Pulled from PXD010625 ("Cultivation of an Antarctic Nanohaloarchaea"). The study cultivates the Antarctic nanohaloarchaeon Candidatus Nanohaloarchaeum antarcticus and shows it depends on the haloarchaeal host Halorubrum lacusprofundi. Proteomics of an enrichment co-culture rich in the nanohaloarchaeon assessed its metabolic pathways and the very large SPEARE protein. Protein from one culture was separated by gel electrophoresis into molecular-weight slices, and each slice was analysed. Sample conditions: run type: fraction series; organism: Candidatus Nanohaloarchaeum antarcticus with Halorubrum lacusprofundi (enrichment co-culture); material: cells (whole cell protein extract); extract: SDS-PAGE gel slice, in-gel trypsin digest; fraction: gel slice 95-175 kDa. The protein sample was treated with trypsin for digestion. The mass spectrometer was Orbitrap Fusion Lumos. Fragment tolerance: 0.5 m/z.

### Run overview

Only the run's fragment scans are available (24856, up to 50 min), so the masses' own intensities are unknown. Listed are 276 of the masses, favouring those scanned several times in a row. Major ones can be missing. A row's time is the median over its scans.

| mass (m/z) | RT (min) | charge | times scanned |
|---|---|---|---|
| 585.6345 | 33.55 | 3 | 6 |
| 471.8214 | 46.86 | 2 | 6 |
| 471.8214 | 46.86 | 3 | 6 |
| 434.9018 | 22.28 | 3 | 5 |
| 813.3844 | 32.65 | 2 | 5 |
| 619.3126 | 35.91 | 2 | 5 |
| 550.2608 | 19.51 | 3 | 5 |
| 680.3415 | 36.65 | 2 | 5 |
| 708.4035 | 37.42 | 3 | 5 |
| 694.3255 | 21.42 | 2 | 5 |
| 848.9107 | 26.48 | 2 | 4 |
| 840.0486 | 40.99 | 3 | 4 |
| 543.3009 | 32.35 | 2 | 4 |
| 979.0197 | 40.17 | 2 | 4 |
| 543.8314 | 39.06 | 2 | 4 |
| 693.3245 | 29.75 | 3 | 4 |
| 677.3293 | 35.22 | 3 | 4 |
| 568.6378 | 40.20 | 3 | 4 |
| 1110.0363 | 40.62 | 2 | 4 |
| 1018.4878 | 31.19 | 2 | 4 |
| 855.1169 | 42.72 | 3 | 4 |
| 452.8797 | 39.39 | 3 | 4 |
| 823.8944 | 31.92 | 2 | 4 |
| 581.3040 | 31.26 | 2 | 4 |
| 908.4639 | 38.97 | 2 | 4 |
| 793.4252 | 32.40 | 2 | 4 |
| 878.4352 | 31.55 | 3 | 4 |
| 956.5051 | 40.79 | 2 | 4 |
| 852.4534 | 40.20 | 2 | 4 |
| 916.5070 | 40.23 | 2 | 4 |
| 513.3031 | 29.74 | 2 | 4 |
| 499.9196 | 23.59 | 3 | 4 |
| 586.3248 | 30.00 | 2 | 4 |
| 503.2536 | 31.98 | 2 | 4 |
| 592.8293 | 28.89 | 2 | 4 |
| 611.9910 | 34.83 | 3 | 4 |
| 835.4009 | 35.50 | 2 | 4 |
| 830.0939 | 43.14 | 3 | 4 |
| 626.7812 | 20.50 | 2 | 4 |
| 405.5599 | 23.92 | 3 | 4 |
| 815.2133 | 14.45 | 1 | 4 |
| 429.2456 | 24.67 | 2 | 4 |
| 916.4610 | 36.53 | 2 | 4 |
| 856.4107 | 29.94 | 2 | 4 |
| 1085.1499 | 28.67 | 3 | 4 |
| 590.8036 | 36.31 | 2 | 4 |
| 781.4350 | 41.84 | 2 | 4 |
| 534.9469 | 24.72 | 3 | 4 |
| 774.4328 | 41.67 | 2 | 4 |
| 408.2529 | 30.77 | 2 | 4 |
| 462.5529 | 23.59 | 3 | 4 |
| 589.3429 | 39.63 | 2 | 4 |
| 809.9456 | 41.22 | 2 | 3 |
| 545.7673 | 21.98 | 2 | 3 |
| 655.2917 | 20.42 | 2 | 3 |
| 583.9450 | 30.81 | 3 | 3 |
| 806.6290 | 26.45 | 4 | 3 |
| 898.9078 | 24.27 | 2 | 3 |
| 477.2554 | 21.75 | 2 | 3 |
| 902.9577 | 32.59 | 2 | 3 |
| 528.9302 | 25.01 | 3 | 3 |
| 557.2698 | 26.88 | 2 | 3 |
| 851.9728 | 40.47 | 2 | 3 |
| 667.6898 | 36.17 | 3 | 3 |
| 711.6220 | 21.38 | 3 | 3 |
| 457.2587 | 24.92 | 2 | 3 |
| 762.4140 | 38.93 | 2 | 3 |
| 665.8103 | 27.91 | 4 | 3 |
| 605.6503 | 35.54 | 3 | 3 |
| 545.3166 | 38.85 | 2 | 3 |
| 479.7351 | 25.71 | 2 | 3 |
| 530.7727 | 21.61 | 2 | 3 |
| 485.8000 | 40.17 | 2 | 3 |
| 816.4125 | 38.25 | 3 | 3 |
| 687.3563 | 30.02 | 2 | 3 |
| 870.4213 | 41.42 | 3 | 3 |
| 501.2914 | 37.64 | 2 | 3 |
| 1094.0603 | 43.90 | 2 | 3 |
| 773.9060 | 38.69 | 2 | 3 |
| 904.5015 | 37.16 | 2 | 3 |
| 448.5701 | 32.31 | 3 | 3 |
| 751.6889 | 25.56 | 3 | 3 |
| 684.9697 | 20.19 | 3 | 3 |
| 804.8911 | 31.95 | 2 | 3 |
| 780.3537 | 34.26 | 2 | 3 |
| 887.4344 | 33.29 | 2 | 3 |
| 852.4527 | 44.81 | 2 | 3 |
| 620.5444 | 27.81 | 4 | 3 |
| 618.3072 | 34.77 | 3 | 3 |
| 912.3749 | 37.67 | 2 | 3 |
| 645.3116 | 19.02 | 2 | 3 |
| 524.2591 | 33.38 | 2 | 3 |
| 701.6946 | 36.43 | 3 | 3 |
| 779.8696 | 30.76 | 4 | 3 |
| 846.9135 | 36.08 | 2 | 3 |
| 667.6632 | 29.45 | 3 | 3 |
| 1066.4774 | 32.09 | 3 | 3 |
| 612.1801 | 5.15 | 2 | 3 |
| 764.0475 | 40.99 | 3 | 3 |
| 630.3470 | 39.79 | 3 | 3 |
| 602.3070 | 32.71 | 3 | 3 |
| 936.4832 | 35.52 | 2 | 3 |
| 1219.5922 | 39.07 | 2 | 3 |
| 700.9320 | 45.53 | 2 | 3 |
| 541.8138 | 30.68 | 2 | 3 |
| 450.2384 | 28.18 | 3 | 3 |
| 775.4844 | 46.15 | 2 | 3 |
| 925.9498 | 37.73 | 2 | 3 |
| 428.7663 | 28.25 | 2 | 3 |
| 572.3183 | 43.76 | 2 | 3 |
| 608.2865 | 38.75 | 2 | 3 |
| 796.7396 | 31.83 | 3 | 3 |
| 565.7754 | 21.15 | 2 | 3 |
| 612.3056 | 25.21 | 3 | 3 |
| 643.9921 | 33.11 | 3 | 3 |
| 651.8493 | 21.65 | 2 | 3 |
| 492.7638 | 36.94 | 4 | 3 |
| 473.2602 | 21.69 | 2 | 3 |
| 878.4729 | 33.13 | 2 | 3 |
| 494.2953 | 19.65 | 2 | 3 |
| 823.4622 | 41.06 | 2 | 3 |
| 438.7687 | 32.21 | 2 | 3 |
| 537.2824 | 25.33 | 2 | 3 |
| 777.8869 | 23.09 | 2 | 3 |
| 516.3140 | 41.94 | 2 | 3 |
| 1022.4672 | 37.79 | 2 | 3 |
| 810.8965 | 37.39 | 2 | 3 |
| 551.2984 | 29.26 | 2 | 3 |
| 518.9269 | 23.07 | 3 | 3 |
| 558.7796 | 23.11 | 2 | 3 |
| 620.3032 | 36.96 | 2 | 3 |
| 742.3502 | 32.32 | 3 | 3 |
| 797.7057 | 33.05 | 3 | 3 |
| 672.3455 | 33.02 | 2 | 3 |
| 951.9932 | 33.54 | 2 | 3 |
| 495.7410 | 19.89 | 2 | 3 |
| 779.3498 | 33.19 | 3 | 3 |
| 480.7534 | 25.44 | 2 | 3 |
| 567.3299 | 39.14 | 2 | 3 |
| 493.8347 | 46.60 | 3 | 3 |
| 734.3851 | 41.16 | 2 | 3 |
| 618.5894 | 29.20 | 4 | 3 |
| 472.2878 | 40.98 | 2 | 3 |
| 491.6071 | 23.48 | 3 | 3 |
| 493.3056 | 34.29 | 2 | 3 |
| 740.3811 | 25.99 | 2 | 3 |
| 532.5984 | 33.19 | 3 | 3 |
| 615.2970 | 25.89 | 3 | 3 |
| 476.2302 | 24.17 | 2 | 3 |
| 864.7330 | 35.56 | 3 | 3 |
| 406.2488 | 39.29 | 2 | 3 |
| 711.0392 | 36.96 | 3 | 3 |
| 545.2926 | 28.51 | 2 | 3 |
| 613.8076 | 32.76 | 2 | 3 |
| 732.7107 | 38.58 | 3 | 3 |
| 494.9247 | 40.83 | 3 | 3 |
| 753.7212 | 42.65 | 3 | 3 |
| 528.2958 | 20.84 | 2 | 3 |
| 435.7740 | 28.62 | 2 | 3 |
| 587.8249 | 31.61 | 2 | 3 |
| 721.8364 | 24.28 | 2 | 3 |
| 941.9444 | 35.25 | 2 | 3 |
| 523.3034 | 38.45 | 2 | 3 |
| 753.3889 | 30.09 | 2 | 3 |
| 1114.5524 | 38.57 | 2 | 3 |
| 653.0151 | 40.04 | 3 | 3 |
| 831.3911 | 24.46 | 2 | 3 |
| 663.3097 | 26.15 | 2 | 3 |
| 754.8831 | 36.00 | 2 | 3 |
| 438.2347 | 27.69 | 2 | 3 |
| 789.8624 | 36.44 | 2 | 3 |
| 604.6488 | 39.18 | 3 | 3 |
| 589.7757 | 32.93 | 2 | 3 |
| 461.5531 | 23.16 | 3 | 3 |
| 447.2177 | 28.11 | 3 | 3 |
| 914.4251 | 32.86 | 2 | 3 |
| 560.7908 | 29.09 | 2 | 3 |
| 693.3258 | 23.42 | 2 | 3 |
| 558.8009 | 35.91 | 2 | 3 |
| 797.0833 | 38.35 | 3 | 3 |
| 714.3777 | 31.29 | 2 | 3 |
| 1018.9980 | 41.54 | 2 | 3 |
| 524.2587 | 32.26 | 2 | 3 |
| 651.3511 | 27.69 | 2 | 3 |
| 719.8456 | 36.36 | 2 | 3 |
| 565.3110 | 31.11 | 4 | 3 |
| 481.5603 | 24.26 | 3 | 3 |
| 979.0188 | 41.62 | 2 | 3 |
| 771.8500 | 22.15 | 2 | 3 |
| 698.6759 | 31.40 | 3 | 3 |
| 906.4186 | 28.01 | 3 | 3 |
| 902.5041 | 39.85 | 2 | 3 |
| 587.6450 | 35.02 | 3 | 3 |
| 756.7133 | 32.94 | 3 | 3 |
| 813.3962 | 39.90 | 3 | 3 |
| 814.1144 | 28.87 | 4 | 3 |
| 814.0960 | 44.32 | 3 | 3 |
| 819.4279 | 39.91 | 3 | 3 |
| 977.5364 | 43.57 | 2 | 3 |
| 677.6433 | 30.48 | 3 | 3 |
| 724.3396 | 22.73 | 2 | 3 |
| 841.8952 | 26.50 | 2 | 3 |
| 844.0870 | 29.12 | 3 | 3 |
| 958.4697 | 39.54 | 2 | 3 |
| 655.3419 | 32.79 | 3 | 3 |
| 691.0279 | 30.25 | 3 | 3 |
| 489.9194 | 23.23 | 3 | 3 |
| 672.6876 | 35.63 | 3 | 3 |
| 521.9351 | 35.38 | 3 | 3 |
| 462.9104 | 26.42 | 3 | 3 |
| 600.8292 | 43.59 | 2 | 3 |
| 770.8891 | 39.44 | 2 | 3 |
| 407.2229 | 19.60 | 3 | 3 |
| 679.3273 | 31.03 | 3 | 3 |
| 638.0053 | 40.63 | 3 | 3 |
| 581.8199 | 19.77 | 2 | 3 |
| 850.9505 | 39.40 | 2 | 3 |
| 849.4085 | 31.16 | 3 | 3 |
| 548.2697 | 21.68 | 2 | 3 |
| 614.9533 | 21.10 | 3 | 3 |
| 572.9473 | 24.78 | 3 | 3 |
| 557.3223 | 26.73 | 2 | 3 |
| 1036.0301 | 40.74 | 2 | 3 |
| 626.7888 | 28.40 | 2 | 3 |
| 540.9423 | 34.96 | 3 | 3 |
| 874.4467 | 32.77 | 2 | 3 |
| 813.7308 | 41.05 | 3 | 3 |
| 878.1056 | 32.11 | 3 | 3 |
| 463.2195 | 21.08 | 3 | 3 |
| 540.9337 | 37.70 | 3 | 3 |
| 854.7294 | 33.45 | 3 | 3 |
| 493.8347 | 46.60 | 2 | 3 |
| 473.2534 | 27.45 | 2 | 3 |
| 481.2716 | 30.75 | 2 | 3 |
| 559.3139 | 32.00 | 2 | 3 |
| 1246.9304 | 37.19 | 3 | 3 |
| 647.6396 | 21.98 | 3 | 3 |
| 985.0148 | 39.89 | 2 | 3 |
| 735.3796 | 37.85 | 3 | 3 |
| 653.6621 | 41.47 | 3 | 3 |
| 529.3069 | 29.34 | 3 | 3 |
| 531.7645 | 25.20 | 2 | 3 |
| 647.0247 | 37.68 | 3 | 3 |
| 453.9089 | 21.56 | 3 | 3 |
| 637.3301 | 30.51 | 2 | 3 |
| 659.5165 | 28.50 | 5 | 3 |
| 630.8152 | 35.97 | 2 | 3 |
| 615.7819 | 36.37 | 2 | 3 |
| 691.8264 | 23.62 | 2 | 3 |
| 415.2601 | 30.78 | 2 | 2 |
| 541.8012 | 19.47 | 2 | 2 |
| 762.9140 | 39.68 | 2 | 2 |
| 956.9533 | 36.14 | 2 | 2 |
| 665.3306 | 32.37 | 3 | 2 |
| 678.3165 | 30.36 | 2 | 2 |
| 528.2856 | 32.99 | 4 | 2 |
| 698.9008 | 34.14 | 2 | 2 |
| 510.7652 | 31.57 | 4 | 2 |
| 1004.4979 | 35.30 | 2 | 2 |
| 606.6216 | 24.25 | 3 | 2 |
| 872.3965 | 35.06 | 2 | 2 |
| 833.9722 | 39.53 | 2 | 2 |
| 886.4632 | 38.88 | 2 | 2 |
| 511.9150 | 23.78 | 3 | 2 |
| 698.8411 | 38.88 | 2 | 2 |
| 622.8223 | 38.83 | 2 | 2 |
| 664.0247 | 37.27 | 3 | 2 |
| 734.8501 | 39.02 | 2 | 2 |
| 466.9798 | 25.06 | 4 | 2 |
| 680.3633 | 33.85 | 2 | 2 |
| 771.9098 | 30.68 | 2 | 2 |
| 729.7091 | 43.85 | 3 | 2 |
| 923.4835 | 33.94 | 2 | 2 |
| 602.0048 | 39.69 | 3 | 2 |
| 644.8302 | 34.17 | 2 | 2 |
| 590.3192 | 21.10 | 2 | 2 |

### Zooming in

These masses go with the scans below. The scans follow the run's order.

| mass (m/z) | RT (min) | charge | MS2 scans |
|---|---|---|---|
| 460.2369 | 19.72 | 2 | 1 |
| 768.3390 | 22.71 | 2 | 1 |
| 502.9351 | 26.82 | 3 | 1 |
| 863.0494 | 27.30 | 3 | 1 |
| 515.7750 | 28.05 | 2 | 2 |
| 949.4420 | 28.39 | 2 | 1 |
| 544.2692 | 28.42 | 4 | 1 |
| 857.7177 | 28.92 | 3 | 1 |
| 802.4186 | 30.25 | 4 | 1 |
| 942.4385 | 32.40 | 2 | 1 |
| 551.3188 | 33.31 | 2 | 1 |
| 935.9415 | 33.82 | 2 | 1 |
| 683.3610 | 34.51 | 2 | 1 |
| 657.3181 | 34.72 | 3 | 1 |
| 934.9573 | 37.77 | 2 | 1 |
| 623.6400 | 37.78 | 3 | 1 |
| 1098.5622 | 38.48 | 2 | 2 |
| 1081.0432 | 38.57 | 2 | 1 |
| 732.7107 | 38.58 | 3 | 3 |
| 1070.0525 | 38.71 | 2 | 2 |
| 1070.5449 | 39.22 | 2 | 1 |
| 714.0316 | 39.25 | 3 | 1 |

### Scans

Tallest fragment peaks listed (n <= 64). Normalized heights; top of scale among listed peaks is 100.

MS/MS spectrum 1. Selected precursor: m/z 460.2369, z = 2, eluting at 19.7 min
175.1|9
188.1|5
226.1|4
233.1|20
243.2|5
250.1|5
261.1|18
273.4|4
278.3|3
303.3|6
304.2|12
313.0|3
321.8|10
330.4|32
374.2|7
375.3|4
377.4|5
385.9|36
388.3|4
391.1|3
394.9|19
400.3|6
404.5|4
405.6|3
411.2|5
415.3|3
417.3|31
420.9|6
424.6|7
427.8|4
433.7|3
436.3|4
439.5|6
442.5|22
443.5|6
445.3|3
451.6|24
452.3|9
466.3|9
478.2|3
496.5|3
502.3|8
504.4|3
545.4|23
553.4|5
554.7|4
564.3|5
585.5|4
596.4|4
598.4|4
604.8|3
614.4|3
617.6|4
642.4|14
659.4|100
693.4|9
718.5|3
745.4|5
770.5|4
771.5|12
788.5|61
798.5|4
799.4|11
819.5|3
Peptide: MELGNVTR, 0.55
Fragment annotation: y6 (659.4) | y7 (788.5) | y7-H2O^2 (385.9) | y6^2 (330.4) | precursor-H2O^2 (451.6) | a2 (233.1) | y7^2 (394.9) | b2 (261.1) | y6-NH3 (642.4) | y7-NH3 (771.5) | y1 (175.1) | b3 (374.2) | b7 (745.4) | y3 (375.3) | y7-H2O (770.5)

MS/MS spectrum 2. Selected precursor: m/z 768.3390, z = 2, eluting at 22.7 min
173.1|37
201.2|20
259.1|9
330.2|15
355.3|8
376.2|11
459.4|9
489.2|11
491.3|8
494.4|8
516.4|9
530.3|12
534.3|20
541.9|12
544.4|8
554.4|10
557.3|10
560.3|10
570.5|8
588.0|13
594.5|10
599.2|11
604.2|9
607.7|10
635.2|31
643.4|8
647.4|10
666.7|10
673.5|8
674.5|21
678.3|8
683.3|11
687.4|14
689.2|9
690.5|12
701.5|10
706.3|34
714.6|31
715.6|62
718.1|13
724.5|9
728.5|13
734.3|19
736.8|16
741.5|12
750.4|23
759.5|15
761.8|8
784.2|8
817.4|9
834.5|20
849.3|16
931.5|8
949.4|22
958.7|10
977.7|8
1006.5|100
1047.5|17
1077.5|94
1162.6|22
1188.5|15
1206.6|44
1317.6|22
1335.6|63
Peptide: SLEEAGDQATEEEK, 0.99
Fragment annotation: y9 (1006.5) | y10 (1077.5) | y12 (1335.6) | y11 (1206.6) | a2 (173.1) | y6 (706.3) | y5 (635.2) | y12-H2O (1317.6) | y8 (949.4) | y7 (834.5) | y4 (534.3) | b2 (201.2) | precursor-H2O^2 (759.5) | b3 (330.2) | b5 (530.3) | y7-NH3 (817.4) | b4 (459.4) | y8-H2O (931.5)

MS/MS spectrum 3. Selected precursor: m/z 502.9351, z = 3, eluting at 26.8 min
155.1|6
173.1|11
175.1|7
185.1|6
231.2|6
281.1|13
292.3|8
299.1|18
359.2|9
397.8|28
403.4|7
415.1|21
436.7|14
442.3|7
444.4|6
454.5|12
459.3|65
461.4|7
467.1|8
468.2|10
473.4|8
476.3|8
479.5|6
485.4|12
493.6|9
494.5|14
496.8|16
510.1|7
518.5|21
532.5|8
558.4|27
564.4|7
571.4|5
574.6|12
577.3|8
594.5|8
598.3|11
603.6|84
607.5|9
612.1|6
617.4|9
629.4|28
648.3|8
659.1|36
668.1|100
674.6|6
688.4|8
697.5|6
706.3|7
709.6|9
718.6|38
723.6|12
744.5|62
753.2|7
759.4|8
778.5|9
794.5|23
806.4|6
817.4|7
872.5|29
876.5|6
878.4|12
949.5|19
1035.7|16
Peptide: ATEGLYKDAVGQVR, 0.99
Fragment annotation: y12^2 (668.1) | y11^2 (603.6) | y4 (459.3) | y7 (744.5) | y13^2 (718.6) | y12-H2O^2 (659.1) | y8 (872.5) | y6 (629.4) | y5 (558.4) | y9^2 (518.5) | b9 (949.5) | y9 (1035.7) | y8^2 (436.7) | b8 (878.4) | b2 (173.1) | b12^2 or b6-H2O (617.4) | y13-H2O^2 (709.6) | b4 (359.2) | y11-H2O^2 (594.5) | y1 (175.1) | y4-NH3 (442.3) | b2-H2O (155.1)

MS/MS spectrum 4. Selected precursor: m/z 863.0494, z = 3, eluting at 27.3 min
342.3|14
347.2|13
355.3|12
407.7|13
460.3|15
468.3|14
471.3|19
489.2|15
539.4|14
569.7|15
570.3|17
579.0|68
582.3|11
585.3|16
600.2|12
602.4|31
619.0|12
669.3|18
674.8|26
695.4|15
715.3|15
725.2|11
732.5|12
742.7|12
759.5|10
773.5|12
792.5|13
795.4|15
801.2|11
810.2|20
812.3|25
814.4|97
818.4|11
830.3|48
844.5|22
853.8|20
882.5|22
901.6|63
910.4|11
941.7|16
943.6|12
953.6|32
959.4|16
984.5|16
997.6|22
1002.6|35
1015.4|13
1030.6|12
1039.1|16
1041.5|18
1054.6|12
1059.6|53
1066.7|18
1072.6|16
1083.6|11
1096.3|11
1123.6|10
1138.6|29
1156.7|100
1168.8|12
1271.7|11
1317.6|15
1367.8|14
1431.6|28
Peptide: IAAAM(ox)QPDEEEDDPGTSPQELAEK, 0.99
Fragment annotation: y11 (1156.7) | b8 or y7 (814.4) | y11^2 (579.0) | y8 (901.6) | y10 (1059.6) | y9 (1002.6) | b6 (602.4) | y11-H2O (1138.6) | b13 (1431.6) | b6-NH3 (585.3) | b10 (1072.6) | y18-H2O^2 or y9-H2O (984.5) | y4 (460.3) | y3 (347.2) | y7^2 or b8^2 (407.7) | b9 (943.6) | y12 (1271.7)

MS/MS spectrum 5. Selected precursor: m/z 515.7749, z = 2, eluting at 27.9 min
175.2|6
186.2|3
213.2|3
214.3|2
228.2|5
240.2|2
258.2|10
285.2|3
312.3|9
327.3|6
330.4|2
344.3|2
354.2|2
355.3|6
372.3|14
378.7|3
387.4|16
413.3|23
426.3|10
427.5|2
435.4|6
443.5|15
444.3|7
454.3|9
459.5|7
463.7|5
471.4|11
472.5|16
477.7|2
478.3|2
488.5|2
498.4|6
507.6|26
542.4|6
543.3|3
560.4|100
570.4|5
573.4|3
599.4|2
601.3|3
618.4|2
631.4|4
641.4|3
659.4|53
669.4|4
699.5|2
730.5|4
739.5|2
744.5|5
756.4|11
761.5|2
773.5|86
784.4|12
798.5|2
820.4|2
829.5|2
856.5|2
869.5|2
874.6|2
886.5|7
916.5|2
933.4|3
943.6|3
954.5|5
Peptide: SGLNVFTHR, 0.99
Fragment annotation: y4 (560.4) | y6 (773.5) | y5 (659.4) | y3 (413.3) | y8^2 (472.5) | y6^2 (387.4) | b4 (372.3) | y6-NH3 (756.4) | b5 (471.4) | b3 (258.2) | y2 (312.3) | b5-NH3 (454.3) | y7 (886.5) | y1 (175.2) | b4-NH3 (355.3) | y4-H2O (542.4) | y8 (943.6) | b6-NH3 (601.3) | y5-H2O (641.4) | b6 (618.4) | y7-NH3 (869.5) | b4-H2O (354.2) | b8 (856.5) | y5^2 (330.4) | b3-H2O (240.2)

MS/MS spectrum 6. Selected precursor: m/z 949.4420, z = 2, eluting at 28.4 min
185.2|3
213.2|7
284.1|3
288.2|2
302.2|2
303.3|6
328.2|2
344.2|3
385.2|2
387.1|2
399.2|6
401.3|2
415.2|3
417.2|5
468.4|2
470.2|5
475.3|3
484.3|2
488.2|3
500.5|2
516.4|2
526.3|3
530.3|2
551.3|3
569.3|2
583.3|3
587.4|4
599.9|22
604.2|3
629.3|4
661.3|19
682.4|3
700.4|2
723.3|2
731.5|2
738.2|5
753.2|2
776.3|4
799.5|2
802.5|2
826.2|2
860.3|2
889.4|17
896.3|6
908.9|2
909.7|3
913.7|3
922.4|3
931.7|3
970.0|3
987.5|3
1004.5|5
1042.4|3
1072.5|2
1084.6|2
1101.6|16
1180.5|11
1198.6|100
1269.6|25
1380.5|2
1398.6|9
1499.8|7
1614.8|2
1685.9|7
Peptide: IVADTEAPPDLDGEGDAGR, 0.99
Fragment annotation: y12 (1198.6) | y13 (1269.6) | y12^2 (599.9) | y7 (661.3) | y9 (889.4) | y11 (1101.6) | y12-H2O (1180.5) | y14 (1398.6) | y15 (1499.8) | y17 (1685.9) | b2 (213.2) | y3 (303.3) | b4 (399.2) | y10 (1004.5) | y8 (776.3) | b6 (629.3) | y6-NH3 (587.4) | y11^2 (551.3) | y5 (475.3) | y10-NH3 (987.5) | b7-H2O (682.4) | b3 (284.1) | a2 (185.2) | y6 (604.2) | y16 (1614.8) | y11-NH3 (1084.6) | b7 (700.4)

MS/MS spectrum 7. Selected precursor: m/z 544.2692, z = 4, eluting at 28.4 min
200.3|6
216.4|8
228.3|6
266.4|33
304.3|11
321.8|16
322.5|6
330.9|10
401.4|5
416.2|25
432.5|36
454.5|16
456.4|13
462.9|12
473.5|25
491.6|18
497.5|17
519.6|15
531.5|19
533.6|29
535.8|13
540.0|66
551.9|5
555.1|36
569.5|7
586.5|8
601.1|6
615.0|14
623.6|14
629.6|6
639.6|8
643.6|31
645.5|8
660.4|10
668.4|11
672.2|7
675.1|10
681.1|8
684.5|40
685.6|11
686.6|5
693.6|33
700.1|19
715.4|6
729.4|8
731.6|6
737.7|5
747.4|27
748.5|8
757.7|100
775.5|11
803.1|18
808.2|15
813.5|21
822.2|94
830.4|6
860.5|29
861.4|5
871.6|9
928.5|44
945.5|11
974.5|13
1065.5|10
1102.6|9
Peptide: ARDILDEDHYGLDEVKER picked at isotope +1, 0.99
Fragment annotation: b13^2 (757.7) | b14^2 (822.2) | b8 (928.5) | b6 (684.5) | y9^2 (555.1) | y3 (432.5) | y4^2 (266.4) | b11^2 (643.6) | b9^2 (533.6) | y8^2 (473.5) | y10^3 (416.2) | b7 (813.5) | y4 (531.5) | b12^2 (700.1) | y13^2 (803.1) | y12^3 (497.5) | y11^3 (454.5) | y10^2 (623.6) | b10^2 (615.0) | b4 (456.4) | y13^3 (535.8) | b6 isotope (685.6) | y8 (945.5) | y2 (304.3) | y6 (775.5) | y5 (660.4) | b9 (1065.5) | y5^2 (330.9) | b15^2 (871.6) | y11^2 (681.1) | b5 (569.5) | b2 (228.3) | a2 (200.3)

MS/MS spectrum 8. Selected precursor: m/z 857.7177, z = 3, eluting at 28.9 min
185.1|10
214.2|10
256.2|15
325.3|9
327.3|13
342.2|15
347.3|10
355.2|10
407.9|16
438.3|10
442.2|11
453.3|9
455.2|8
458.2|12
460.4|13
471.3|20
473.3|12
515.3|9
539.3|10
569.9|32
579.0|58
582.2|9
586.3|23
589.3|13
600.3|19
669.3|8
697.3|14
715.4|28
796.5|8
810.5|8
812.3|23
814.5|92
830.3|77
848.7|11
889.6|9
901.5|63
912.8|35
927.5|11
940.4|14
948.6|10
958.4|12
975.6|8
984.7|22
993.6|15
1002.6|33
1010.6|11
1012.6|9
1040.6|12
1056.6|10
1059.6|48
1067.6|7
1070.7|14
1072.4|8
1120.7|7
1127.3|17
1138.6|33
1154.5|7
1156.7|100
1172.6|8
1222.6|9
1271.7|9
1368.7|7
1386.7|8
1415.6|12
Relative to scan 4, this peptide measures about 16.00 Da lighter. The peaks in common include scan 4's y3, y4, y8, y9, y10, y11, y11^2 and y12. Shifted by that mass: that scan's b6 to 586.3, b9 to 927.5, b13 to 1415.6.
Peptide: IAAAMQPDEEEDDPGTSPQELAEK, 0.99
Fragment annotation: y11 (1156.7) | y7 (814.5) | y8 (901.5) | y11^2 (579.0) | y10 (1059.6) | y9 (1002.6) | y11-H2O (1138.6) | b6 (586.3) | y7^2 (407.9) | b7^2 (342.2) | y18^2 (993.6) | b3 (256.2) | y5 (589.3) | y4 (460.4) | b4 (327.3) | b13 (1415.6) | b5 (458.2) | b9 (927.5) | y3 (347.3) | b2 (185.1) | b10 or b20^2 (1056.6) | y12 (1271.7) | y13 (1386.7) | y7-H2O (796.5) | y13-H2O (1368.7)

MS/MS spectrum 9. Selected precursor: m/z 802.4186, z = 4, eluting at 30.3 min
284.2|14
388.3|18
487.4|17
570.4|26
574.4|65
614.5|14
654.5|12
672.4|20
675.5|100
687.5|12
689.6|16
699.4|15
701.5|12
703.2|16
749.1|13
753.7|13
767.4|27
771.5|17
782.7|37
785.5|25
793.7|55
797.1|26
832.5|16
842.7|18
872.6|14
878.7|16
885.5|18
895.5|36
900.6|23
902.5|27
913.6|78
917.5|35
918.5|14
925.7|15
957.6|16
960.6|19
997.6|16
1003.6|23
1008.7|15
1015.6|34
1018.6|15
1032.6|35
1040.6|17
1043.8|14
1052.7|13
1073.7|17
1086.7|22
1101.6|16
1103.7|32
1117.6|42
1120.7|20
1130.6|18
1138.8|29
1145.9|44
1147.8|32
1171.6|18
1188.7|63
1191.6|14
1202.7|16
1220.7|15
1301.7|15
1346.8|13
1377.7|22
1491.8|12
Peptide: LIEKNTTIPTEESKVFTTAADNQTSVNVR, 0.90
Fragment annotation: y6 (675.5) | b8 (913.6) | y5 (574.4) | b21^2 (1145.9) | b8-H2O (895.5) | y9 (1032.6) | y8 (917.5) | y9-NH3 (1015.6) | y21^2 (1147.8) | y10 (1103.7) | y21-H2O^2 (1138.8) | a5 (570.4) | y7-H2O (785.5) | y3 (388.3) | b15^2 (842.7) | y4 (487.4) | b24^3 (878.7) | b17-H2O^2 (957.6) | b22^2 (1202.7) | b6 (699.4) | y8 isotope (918.5) | b19-H2O^2 (1043.8) | b19^2 (1052.7)

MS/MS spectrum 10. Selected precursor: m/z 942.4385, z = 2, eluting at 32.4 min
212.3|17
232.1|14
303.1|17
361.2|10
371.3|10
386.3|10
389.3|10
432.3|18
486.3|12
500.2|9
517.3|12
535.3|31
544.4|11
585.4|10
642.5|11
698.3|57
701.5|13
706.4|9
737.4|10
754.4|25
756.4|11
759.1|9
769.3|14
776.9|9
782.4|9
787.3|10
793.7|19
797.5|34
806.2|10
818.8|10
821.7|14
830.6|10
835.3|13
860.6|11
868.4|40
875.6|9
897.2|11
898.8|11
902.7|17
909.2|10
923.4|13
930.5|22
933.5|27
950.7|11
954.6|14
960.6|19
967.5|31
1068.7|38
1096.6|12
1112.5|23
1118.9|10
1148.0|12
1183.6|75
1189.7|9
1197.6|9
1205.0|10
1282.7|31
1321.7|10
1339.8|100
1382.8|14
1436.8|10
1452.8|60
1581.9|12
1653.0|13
Peptide: AC(cam)AELGVDTVAVYSDADK, 0.99
Fragment annotation: y13 (1339.8) | y11 (1183.6) | y14 (1452.8) | y6 (698.3) | y8 (868.4) | y10 (1068.7) | y7 (797.5) | y9 (967.5) | y12 (1282.7) | y5 (535.3) | precursor-H2O^2 (933.5) | b4 (432.3) | b3 (303.1) | b2 (232.1) | b7 (701.5) | y16 (1653.0) | a5 or y5-H2O (517.3) | y15 (1581.9) | b14 (1436.8) | a13 or y13-H2O (1321.7)

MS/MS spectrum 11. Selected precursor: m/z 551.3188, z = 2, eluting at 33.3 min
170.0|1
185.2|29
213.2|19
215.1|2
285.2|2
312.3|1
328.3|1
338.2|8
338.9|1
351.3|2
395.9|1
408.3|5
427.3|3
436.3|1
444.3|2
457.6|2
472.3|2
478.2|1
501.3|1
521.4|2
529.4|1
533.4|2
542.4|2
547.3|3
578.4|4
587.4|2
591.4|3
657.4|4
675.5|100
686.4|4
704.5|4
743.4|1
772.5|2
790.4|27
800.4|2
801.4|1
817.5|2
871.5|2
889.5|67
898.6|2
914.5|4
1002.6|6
Peptide: VIVDPGLGFGK, 0.99
Fragment annotation: y7 (675.5) | y9 (889.5) | a2 (185.2) | y8 (790.4) | b2 (213.2) | y7^2 (338.2) | y10 (1002.6) | y4 (408.3) | y7-H2O (657.4) | y6 (578.4) | b4 (427.3) | y3 (351.3) | precursor-H2O^2 (542.4) | y9-H2O (871.5) | y5 (521.4) | y8-H2O (772.5) | b9 (898.6) | b3 (312.3)

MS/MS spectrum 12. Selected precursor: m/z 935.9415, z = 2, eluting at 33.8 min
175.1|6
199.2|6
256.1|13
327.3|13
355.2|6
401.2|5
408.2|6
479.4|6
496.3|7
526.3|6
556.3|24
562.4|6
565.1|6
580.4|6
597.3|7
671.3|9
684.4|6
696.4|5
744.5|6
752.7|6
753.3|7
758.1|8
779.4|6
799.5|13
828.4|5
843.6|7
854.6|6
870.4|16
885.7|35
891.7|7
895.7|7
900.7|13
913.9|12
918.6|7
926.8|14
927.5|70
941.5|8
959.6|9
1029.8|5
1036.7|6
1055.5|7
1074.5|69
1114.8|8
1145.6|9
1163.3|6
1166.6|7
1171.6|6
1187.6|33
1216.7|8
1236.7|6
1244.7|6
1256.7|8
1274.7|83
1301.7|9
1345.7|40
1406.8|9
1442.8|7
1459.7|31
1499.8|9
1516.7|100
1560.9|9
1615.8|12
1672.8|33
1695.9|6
Peptide: TPGVGNASLFGAQDYSMR, 0.99
Fragment annotation: y14 (1516.7) | y11 (1274.7) | y9 (1074.5) | y12 (1345.7) | y17^2 (885.7) | y10 (1187.6) | y16 (1672.8) | y13 (1459.7) | y4 (556.3) | y7 (870.4) | precursor-H2O^2 (926.8) | a4 (327.3) | b3 (256.1) | y6 or y15-H2O^2 (799.5) | y15 (1615.8) | y5 (671.3) | y11-H2O (1256.7) | b12-NH3 (1055.5) | b7 (597.3) | y13-NH3 (1442.8) | b4 (355.2) | y1 (175.1) | b8 (684.4) | b9-H2O (779.4) | b7-NH3 (580.4) | b6 (526.3) | b2 (199.2)

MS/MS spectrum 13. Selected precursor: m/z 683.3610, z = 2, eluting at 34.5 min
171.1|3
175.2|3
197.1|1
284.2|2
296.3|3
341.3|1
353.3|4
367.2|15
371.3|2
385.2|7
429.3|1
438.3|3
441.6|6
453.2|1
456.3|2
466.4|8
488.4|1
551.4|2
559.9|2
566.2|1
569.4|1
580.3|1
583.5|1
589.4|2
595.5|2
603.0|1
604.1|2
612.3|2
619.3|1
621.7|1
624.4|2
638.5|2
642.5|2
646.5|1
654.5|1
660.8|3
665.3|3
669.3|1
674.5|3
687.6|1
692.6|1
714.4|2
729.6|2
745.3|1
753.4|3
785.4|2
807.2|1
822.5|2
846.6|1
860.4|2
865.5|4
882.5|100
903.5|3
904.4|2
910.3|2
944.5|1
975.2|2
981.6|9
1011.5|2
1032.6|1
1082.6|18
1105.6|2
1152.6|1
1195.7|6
Peptide: AVITVPAYFNDR, 0.99
Fragment annotation: y7 (882.5) | y9 (1082.6) | b4-H2O (367.2) | y8 (981.6) | b5-H2O (466.4) | b4 (385.2) | y10 (1195.7) | y7-NH3 (865.5) | b2 (171.1) | y1 (175.2) | precursor-H2O^2 (674.5) | y6 (785.4) | b3 (284.2) | a7 (624.4) | y5 (714.4)

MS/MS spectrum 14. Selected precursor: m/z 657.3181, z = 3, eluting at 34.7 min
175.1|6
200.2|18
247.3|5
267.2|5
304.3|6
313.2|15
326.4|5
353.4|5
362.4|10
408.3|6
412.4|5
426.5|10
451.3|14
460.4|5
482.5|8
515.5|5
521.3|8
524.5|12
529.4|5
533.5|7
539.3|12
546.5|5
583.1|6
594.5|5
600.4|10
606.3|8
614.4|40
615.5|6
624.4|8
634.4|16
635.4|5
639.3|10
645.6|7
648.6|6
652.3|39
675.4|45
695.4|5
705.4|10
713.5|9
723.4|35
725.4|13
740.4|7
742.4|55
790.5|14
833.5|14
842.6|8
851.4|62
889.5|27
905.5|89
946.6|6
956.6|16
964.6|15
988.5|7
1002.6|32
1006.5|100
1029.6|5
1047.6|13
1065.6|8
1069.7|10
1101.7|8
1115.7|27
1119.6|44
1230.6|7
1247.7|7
Peptide: EHSQGLAQLTYQYFER, 0.98
Fragment annotation: y7 (1006.5) | y6 (905.5) | b8 (851.4) | y5 (742.4) | y8 (1119.6) | y4 (614.4) | b6 (652.3) | b7 (723.4) | b15-H2O^2 (889.5) | b6-H2O (634.4) | b9 (964.6) | b8-H2O (833.5) | y3 (451.3) | b10-H2O (1047.6) | y5-NH3 (725.4) | b10-H2O^2 (524.5) | b5 (539.3) | b8^2 (426.5) | b7^2 (362.4) | b7-H2O (705.4) | b5-H2O (521.3) | y9^2 (624.4) | b10 (1065.6) | b10^2 (533.5) | y9 (1247.7) | y9-NH3 (1230.6) | y7-H2O (988.5) | y1 (175.1) | b9-H2O (946.6) | y2 (304.3) | y4 isotope (615.5) | b2 (267.2) | a7 (695.4)

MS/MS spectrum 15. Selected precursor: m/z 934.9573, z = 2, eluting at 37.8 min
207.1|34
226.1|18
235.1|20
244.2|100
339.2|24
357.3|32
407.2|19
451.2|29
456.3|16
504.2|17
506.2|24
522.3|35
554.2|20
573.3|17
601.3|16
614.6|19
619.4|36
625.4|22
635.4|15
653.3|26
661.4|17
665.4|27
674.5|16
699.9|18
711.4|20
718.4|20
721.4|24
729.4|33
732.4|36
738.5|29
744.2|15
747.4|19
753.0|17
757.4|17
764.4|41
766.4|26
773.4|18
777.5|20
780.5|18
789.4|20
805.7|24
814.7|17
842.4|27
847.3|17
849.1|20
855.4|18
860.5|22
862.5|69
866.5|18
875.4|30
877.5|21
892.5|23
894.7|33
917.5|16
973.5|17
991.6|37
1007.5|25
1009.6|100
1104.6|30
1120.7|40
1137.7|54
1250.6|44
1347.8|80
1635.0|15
Peptide: AYGDDPLQFGADYVIPK, 0.99
Fragment annotation: y2 (244.2) | y9 (1009.6) | y12 (1347.8) | y8 (862.5) | y10 (1137.7) | y11 (1250.6) | y5 or b6 (619.4) | b7 (732.4) | b5 (522.3) | a2 (207.1) | y3 (357.3) | b8-H2O (842.4) | y12-H2O^2 (665.4) | b9 (1007.5) | y3-H2O (339.2) | b8 (860.5) | y14^2 (789.4) | b2 (235.1) | b4 (407.2) | y2-H2O (226.1) | y14-H2O^2 (780.5) | b5-H2O (504.2) | b6-H2O (601.3) | y12^2 (674.5) | y4 (456.3) | y15 (1635.0)

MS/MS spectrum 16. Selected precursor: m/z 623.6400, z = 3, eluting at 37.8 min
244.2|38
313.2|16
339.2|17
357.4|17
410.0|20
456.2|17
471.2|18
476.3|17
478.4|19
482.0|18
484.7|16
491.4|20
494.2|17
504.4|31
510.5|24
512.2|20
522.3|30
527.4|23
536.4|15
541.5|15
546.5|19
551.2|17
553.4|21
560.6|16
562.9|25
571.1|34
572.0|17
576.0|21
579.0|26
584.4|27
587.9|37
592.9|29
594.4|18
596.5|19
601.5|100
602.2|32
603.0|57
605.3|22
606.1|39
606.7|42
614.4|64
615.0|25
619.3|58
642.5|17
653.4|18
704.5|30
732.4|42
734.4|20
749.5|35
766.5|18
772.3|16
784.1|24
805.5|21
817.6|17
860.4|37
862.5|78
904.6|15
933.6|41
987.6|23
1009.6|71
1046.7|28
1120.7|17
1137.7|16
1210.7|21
The same neutral mass as scan 15, in a different charge state and at about the same time. Shared peaks include that scan's b7, b8, y2, y3, y4, y8, y9 and y10.
Peptide: AYGDDPLQFGADYVIPK, 0.99
Fragment annotation: y5-H2O (601.5) | y8 (862.5) | y9 (1009.6) | y5 or b6 (619.3) | b7 (732.4) | y2 (244.2) | b8 (860.4) | b9^2 (504.4) | b5 (522.3) | y7 (805.5) | y6 (734.4) | y3 (357.4) | a5 (494.2) | y4 (456.2) | y10 (1137.7)

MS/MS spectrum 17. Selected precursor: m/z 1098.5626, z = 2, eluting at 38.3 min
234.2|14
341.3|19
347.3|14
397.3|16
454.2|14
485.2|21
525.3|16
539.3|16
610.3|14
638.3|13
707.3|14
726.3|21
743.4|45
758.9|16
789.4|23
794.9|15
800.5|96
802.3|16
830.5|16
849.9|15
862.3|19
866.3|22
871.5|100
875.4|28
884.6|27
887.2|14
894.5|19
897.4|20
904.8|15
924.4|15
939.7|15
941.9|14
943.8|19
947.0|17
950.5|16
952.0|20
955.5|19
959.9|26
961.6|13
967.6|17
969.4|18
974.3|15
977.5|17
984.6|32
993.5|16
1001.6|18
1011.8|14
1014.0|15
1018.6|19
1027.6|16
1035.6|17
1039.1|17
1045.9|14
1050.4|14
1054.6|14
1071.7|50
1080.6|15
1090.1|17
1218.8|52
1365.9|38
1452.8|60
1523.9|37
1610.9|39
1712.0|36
Peptide: AVANETSASFFSIAGPE(cam)IISK, 0.70
Fragment annotation: y8 (871.5) | y7 (800.5) | y13 (1452.8) | y11 (1218.8) | y10 (1071.7) | y6 (743.4) | y15 (1610.9) | y12 (1365.9) | y14 (1523.9) | y16 (1712.0) | y9 (984.6) | b8-H2O (726.3) | b5 (485.2) | y9-NH3 (967.6) | y3 (347.3) | y2 (234.2)

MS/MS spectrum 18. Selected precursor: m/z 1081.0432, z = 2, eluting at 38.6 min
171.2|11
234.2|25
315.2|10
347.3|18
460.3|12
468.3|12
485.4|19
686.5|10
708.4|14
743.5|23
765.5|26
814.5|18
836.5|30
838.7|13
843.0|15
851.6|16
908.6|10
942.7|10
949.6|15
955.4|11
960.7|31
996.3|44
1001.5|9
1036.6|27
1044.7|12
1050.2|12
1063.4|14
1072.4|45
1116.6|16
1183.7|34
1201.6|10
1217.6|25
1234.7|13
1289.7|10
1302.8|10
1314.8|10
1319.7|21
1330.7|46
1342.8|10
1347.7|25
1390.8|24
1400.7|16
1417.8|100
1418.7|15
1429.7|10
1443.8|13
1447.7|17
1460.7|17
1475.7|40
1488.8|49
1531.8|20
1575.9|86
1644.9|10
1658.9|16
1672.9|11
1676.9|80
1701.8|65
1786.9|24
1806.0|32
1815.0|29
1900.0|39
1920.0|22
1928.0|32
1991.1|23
Peptide: not identified

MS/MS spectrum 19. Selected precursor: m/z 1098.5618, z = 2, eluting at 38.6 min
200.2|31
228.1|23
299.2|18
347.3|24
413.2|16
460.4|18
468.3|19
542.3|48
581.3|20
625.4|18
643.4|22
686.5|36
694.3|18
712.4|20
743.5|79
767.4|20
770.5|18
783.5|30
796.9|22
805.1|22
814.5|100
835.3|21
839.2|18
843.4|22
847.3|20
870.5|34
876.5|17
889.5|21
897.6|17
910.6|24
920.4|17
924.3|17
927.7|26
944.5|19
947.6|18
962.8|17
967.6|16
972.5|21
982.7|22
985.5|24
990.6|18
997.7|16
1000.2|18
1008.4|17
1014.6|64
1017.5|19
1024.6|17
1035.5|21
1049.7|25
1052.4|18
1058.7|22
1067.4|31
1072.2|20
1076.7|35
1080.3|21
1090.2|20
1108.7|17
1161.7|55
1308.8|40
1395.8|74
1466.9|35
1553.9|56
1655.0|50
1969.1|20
Peptide: (cam)-AVANETSASFFSIAGPEIISK, 0.40
Fragment annotation: y8 (814.5) | y7 (743.5) | y13 (1395.8) | y10 (1014.6) | y15 (1553.9) | y11 (1161.7) | y16 (1655.0) | b5 (542.3) | y12 (1308.8) | y6 (686.5) | y14 (1466.9) | b9-H2O (870.5) | a2 (200.2) | b8-H2O (783.5) | y9 (927.7) | y3 (347.3) | y9-NH3 (910.6) | b2 (228.1) | b6 (643.4) | b10 (1035.5) | y19 (1969.1) | b7-H2O (712.4) | y11^2 (581.3) | b10-H2O (1017.5) | b6-H2O (625.4) | y4 (460.4) | b3 (299.2) | b4 (413.2) | y10-NH3 (997.7)

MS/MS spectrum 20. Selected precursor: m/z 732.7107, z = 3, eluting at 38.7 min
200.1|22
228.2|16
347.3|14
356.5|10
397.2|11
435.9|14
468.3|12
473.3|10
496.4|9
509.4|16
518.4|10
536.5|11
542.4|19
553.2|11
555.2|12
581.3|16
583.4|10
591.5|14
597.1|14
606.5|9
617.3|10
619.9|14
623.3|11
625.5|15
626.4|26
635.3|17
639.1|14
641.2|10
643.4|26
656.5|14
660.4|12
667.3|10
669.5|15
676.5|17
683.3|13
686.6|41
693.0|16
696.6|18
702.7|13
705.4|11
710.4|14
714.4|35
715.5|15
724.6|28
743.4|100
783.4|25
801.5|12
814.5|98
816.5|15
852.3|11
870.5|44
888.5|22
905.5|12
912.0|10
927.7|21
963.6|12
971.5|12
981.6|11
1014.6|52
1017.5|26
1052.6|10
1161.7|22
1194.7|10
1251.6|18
Peptide: (cam)-AVANETSASFFSIAGPEIISK, 0.55 / AVANE(cam)TSASFFSIAGPEIISK, 0.15
Fragment annotation, assuming the first: y7 (743.4) | y8 (814.5) | y10 (1014.6) | b9-H2O (870.5) | y6 (686.6) | b10-H2O (1017.5) | b12-H2O^2 or b6-NH3 (626.4) | b6 (643.4) | b8-H2O (783.4) | a2 (200.1) | y11 (1161.7) | b9 (888.5) | y9 (927.7) | b5 (542.4) | b12-H2O (1251.6) | b12^2 (635.3) | b10-H2O^2 (509.4) | b2 (228.2) | y3 (347.3) | b8 (801.5) | b10^2 (518.4)

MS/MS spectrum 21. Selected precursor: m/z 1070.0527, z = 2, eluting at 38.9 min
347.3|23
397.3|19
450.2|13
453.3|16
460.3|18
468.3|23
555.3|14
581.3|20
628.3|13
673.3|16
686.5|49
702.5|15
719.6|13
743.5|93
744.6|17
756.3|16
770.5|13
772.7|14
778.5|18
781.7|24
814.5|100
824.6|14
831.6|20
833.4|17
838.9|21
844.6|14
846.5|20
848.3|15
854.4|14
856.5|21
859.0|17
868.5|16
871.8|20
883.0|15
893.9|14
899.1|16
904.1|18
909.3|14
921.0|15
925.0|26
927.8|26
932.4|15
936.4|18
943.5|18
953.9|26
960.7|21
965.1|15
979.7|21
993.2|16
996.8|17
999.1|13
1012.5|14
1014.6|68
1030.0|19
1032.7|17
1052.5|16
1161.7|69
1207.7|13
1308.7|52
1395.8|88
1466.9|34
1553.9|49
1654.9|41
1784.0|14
Peptide: AVANETSASFFSIAGPEIISK, 0.99
Fragment annotation: y8 (814.5) | y7 (743.5) | y13 (1395.8) | y11 (1161.7) | y10 (1014.6) | y12 (1308.7) | y6 (686.5) | y15 (1553.9) | y16 (1654.9) | y14 (1466.9) | b5-NH3 (468.3) | y3 (347.3) | y4 (460.3) | y7 isotope (744.6) | b7 (673.3) | y17 (1784.0)

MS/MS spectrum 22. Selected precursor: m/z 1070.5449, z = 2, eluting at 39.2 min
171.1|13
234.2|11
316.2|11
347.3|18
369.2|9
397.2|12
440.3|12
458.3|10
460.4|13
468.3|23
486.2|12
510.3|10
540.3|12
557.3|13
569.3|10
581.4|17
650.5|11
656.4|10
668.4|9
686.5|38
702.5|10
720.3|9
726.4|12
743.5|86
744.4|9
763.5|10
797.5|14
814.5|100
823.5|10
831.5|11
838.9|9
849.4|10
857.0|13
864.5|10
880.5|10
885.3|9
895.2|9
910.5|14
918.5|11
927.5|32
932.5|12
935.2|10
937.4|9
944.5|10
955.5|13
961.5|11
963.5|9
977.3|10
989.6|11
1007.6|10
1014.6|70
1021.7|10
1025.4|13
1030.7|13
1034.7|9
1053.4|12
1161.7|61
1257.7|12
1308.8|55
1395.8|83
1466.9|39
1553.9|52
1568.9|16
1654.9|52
Compared with scan 21, the neutral mass is about 0.98 Da heavier. The peaks in common include that scan's y8, y10, y11, y12, y13, y14, y15 and y16.
Peptide: AVAN(deam)ETSASFFSIAGPEIISK, 0.95
Fragment annotation: y8 (814.5) | y7 (743.5) | y13 (1395.8) | y10 (1014.6) | y11 (1161.7) | y12 (1308.8) | y15 (1553.9) | y16 (1654.9) | y14 (1466.9) | y6 (686.5) | y9 (927.5) | b5-H2O (468.3) | y3 (347.3) | y11^2 (581.4) | y9-NH3 (910.5) | y8-NH3 (797.5) | y4 (460.4) | b2 (171.1) | b5 (486.2) | y7-NH3 (726.4) | b10-H2O (961.5) | y2 (234.2) | b7-H2O (656.4) | a5 (458.3) | b6-H2O (569.3) | y6-H2O (668.4) | y7 isotope (744.4)

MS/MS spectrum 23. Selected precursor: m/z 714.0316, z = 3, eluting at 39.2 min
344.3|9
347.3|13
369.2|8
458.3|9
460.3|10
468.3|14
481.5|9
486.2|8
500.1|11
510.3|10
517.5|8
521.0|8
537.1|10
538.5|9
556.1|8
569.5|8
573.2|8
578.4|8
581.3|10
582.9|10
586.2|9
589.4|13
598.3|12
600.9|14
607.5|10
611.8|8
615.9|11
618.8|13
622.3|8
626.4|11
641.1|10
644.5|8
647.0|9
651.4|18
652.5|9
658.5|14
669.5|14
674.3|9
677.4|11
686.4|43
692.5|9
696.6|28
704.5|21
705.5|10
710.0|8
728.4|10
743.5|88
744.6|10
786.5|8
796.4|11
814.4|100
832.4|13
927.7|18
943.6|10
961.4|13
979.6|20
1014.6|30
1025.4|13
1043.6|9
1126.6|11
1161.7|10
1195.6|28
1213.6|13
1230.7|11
Same neutral mass as scan 22, in a different charge state and at about the same time. Recurring here: that scan's y3, y4, y6, y7, y8, y9, y10 and y11.
Peptide: AVAN(deam)ETSASFFSIAGPEIISK, 0.90
Fragment annotation: y8 (814.4) | y7 (743.5) | y6 (686.4) | y10 (1014.6) | b12-H2O (1195.6) | b10 (979.6) | y9 (927.7) | b5-H2O (468.3) | b9 (832.4) | y5 (589.4) | b12 (1213.6) | y3 (347.3) | b10-H2O (961.4) | b11 (1126.6) | y4 (460.3) | y11 (1161.7) | y7 isotope (744.6) | b12^2 (607.5) | b7 (674.3) | b5 (486.2)

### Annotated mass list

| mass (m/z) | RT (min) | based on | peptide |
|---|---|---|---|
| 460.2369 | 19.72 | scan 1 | MELGNVTR (uncertain) |
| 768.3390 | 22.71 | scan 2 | SLEEAGDQATEEEK |
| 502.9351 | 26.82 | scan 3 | ATEGLYKDAVGQVR |
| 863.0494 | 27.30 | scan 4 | IAAAM(ox)QPDEEEDDPGTSPQELAEK |
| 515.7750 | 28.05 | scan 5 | SGLNVFTHR |
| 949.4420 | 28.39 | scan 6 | IVADTEAPPDLDGEGDAGR |
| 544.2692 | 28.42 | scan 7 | ARDILDEDHYGLDEVKER picked at isotope +1 |
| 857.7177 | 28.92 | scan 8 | IAAAMQPDEEEDDPGTSPQELAEK |
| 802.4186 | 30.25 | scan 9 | LIEKNTTIPTEESKVFTTAADNQTSVNVR |
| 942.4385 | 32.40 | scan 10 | AC(cam)AELGVDTVAVYSDADK |
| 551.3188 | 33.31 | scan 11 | VIVDPGLGFGK |
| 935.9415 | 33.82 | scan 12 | TPGVGNASLFGAQDYSMR |
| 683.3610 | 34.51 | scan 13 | AVITVPAYFNDR |
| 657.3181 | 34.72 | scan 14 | EHSQGLAQLTYQYFER |
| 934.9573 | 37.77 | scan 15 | AYGDDPLQFGADYVIPK |
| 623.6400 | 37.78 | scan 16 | AYGDDPLQFGADYVIPK |
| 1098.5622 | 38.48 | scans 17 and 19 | AVANETSASFFSIAGPE(cam)IISK (uncertain) |
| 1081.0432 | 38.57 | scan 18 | unknown |
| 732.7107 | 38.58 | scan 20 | (cam)-AVANETSASFFSIAGPEIISK (uncertain) |
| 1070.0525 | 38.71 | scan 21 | AVANETSASFFSIAGPEIISK |
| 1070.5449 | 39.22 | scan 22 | AVAN(deam)ETSASFFSIAGPEIISK |
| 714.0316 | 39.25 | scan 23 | AVAN(deam)ETSASFFSIAGPEIISK |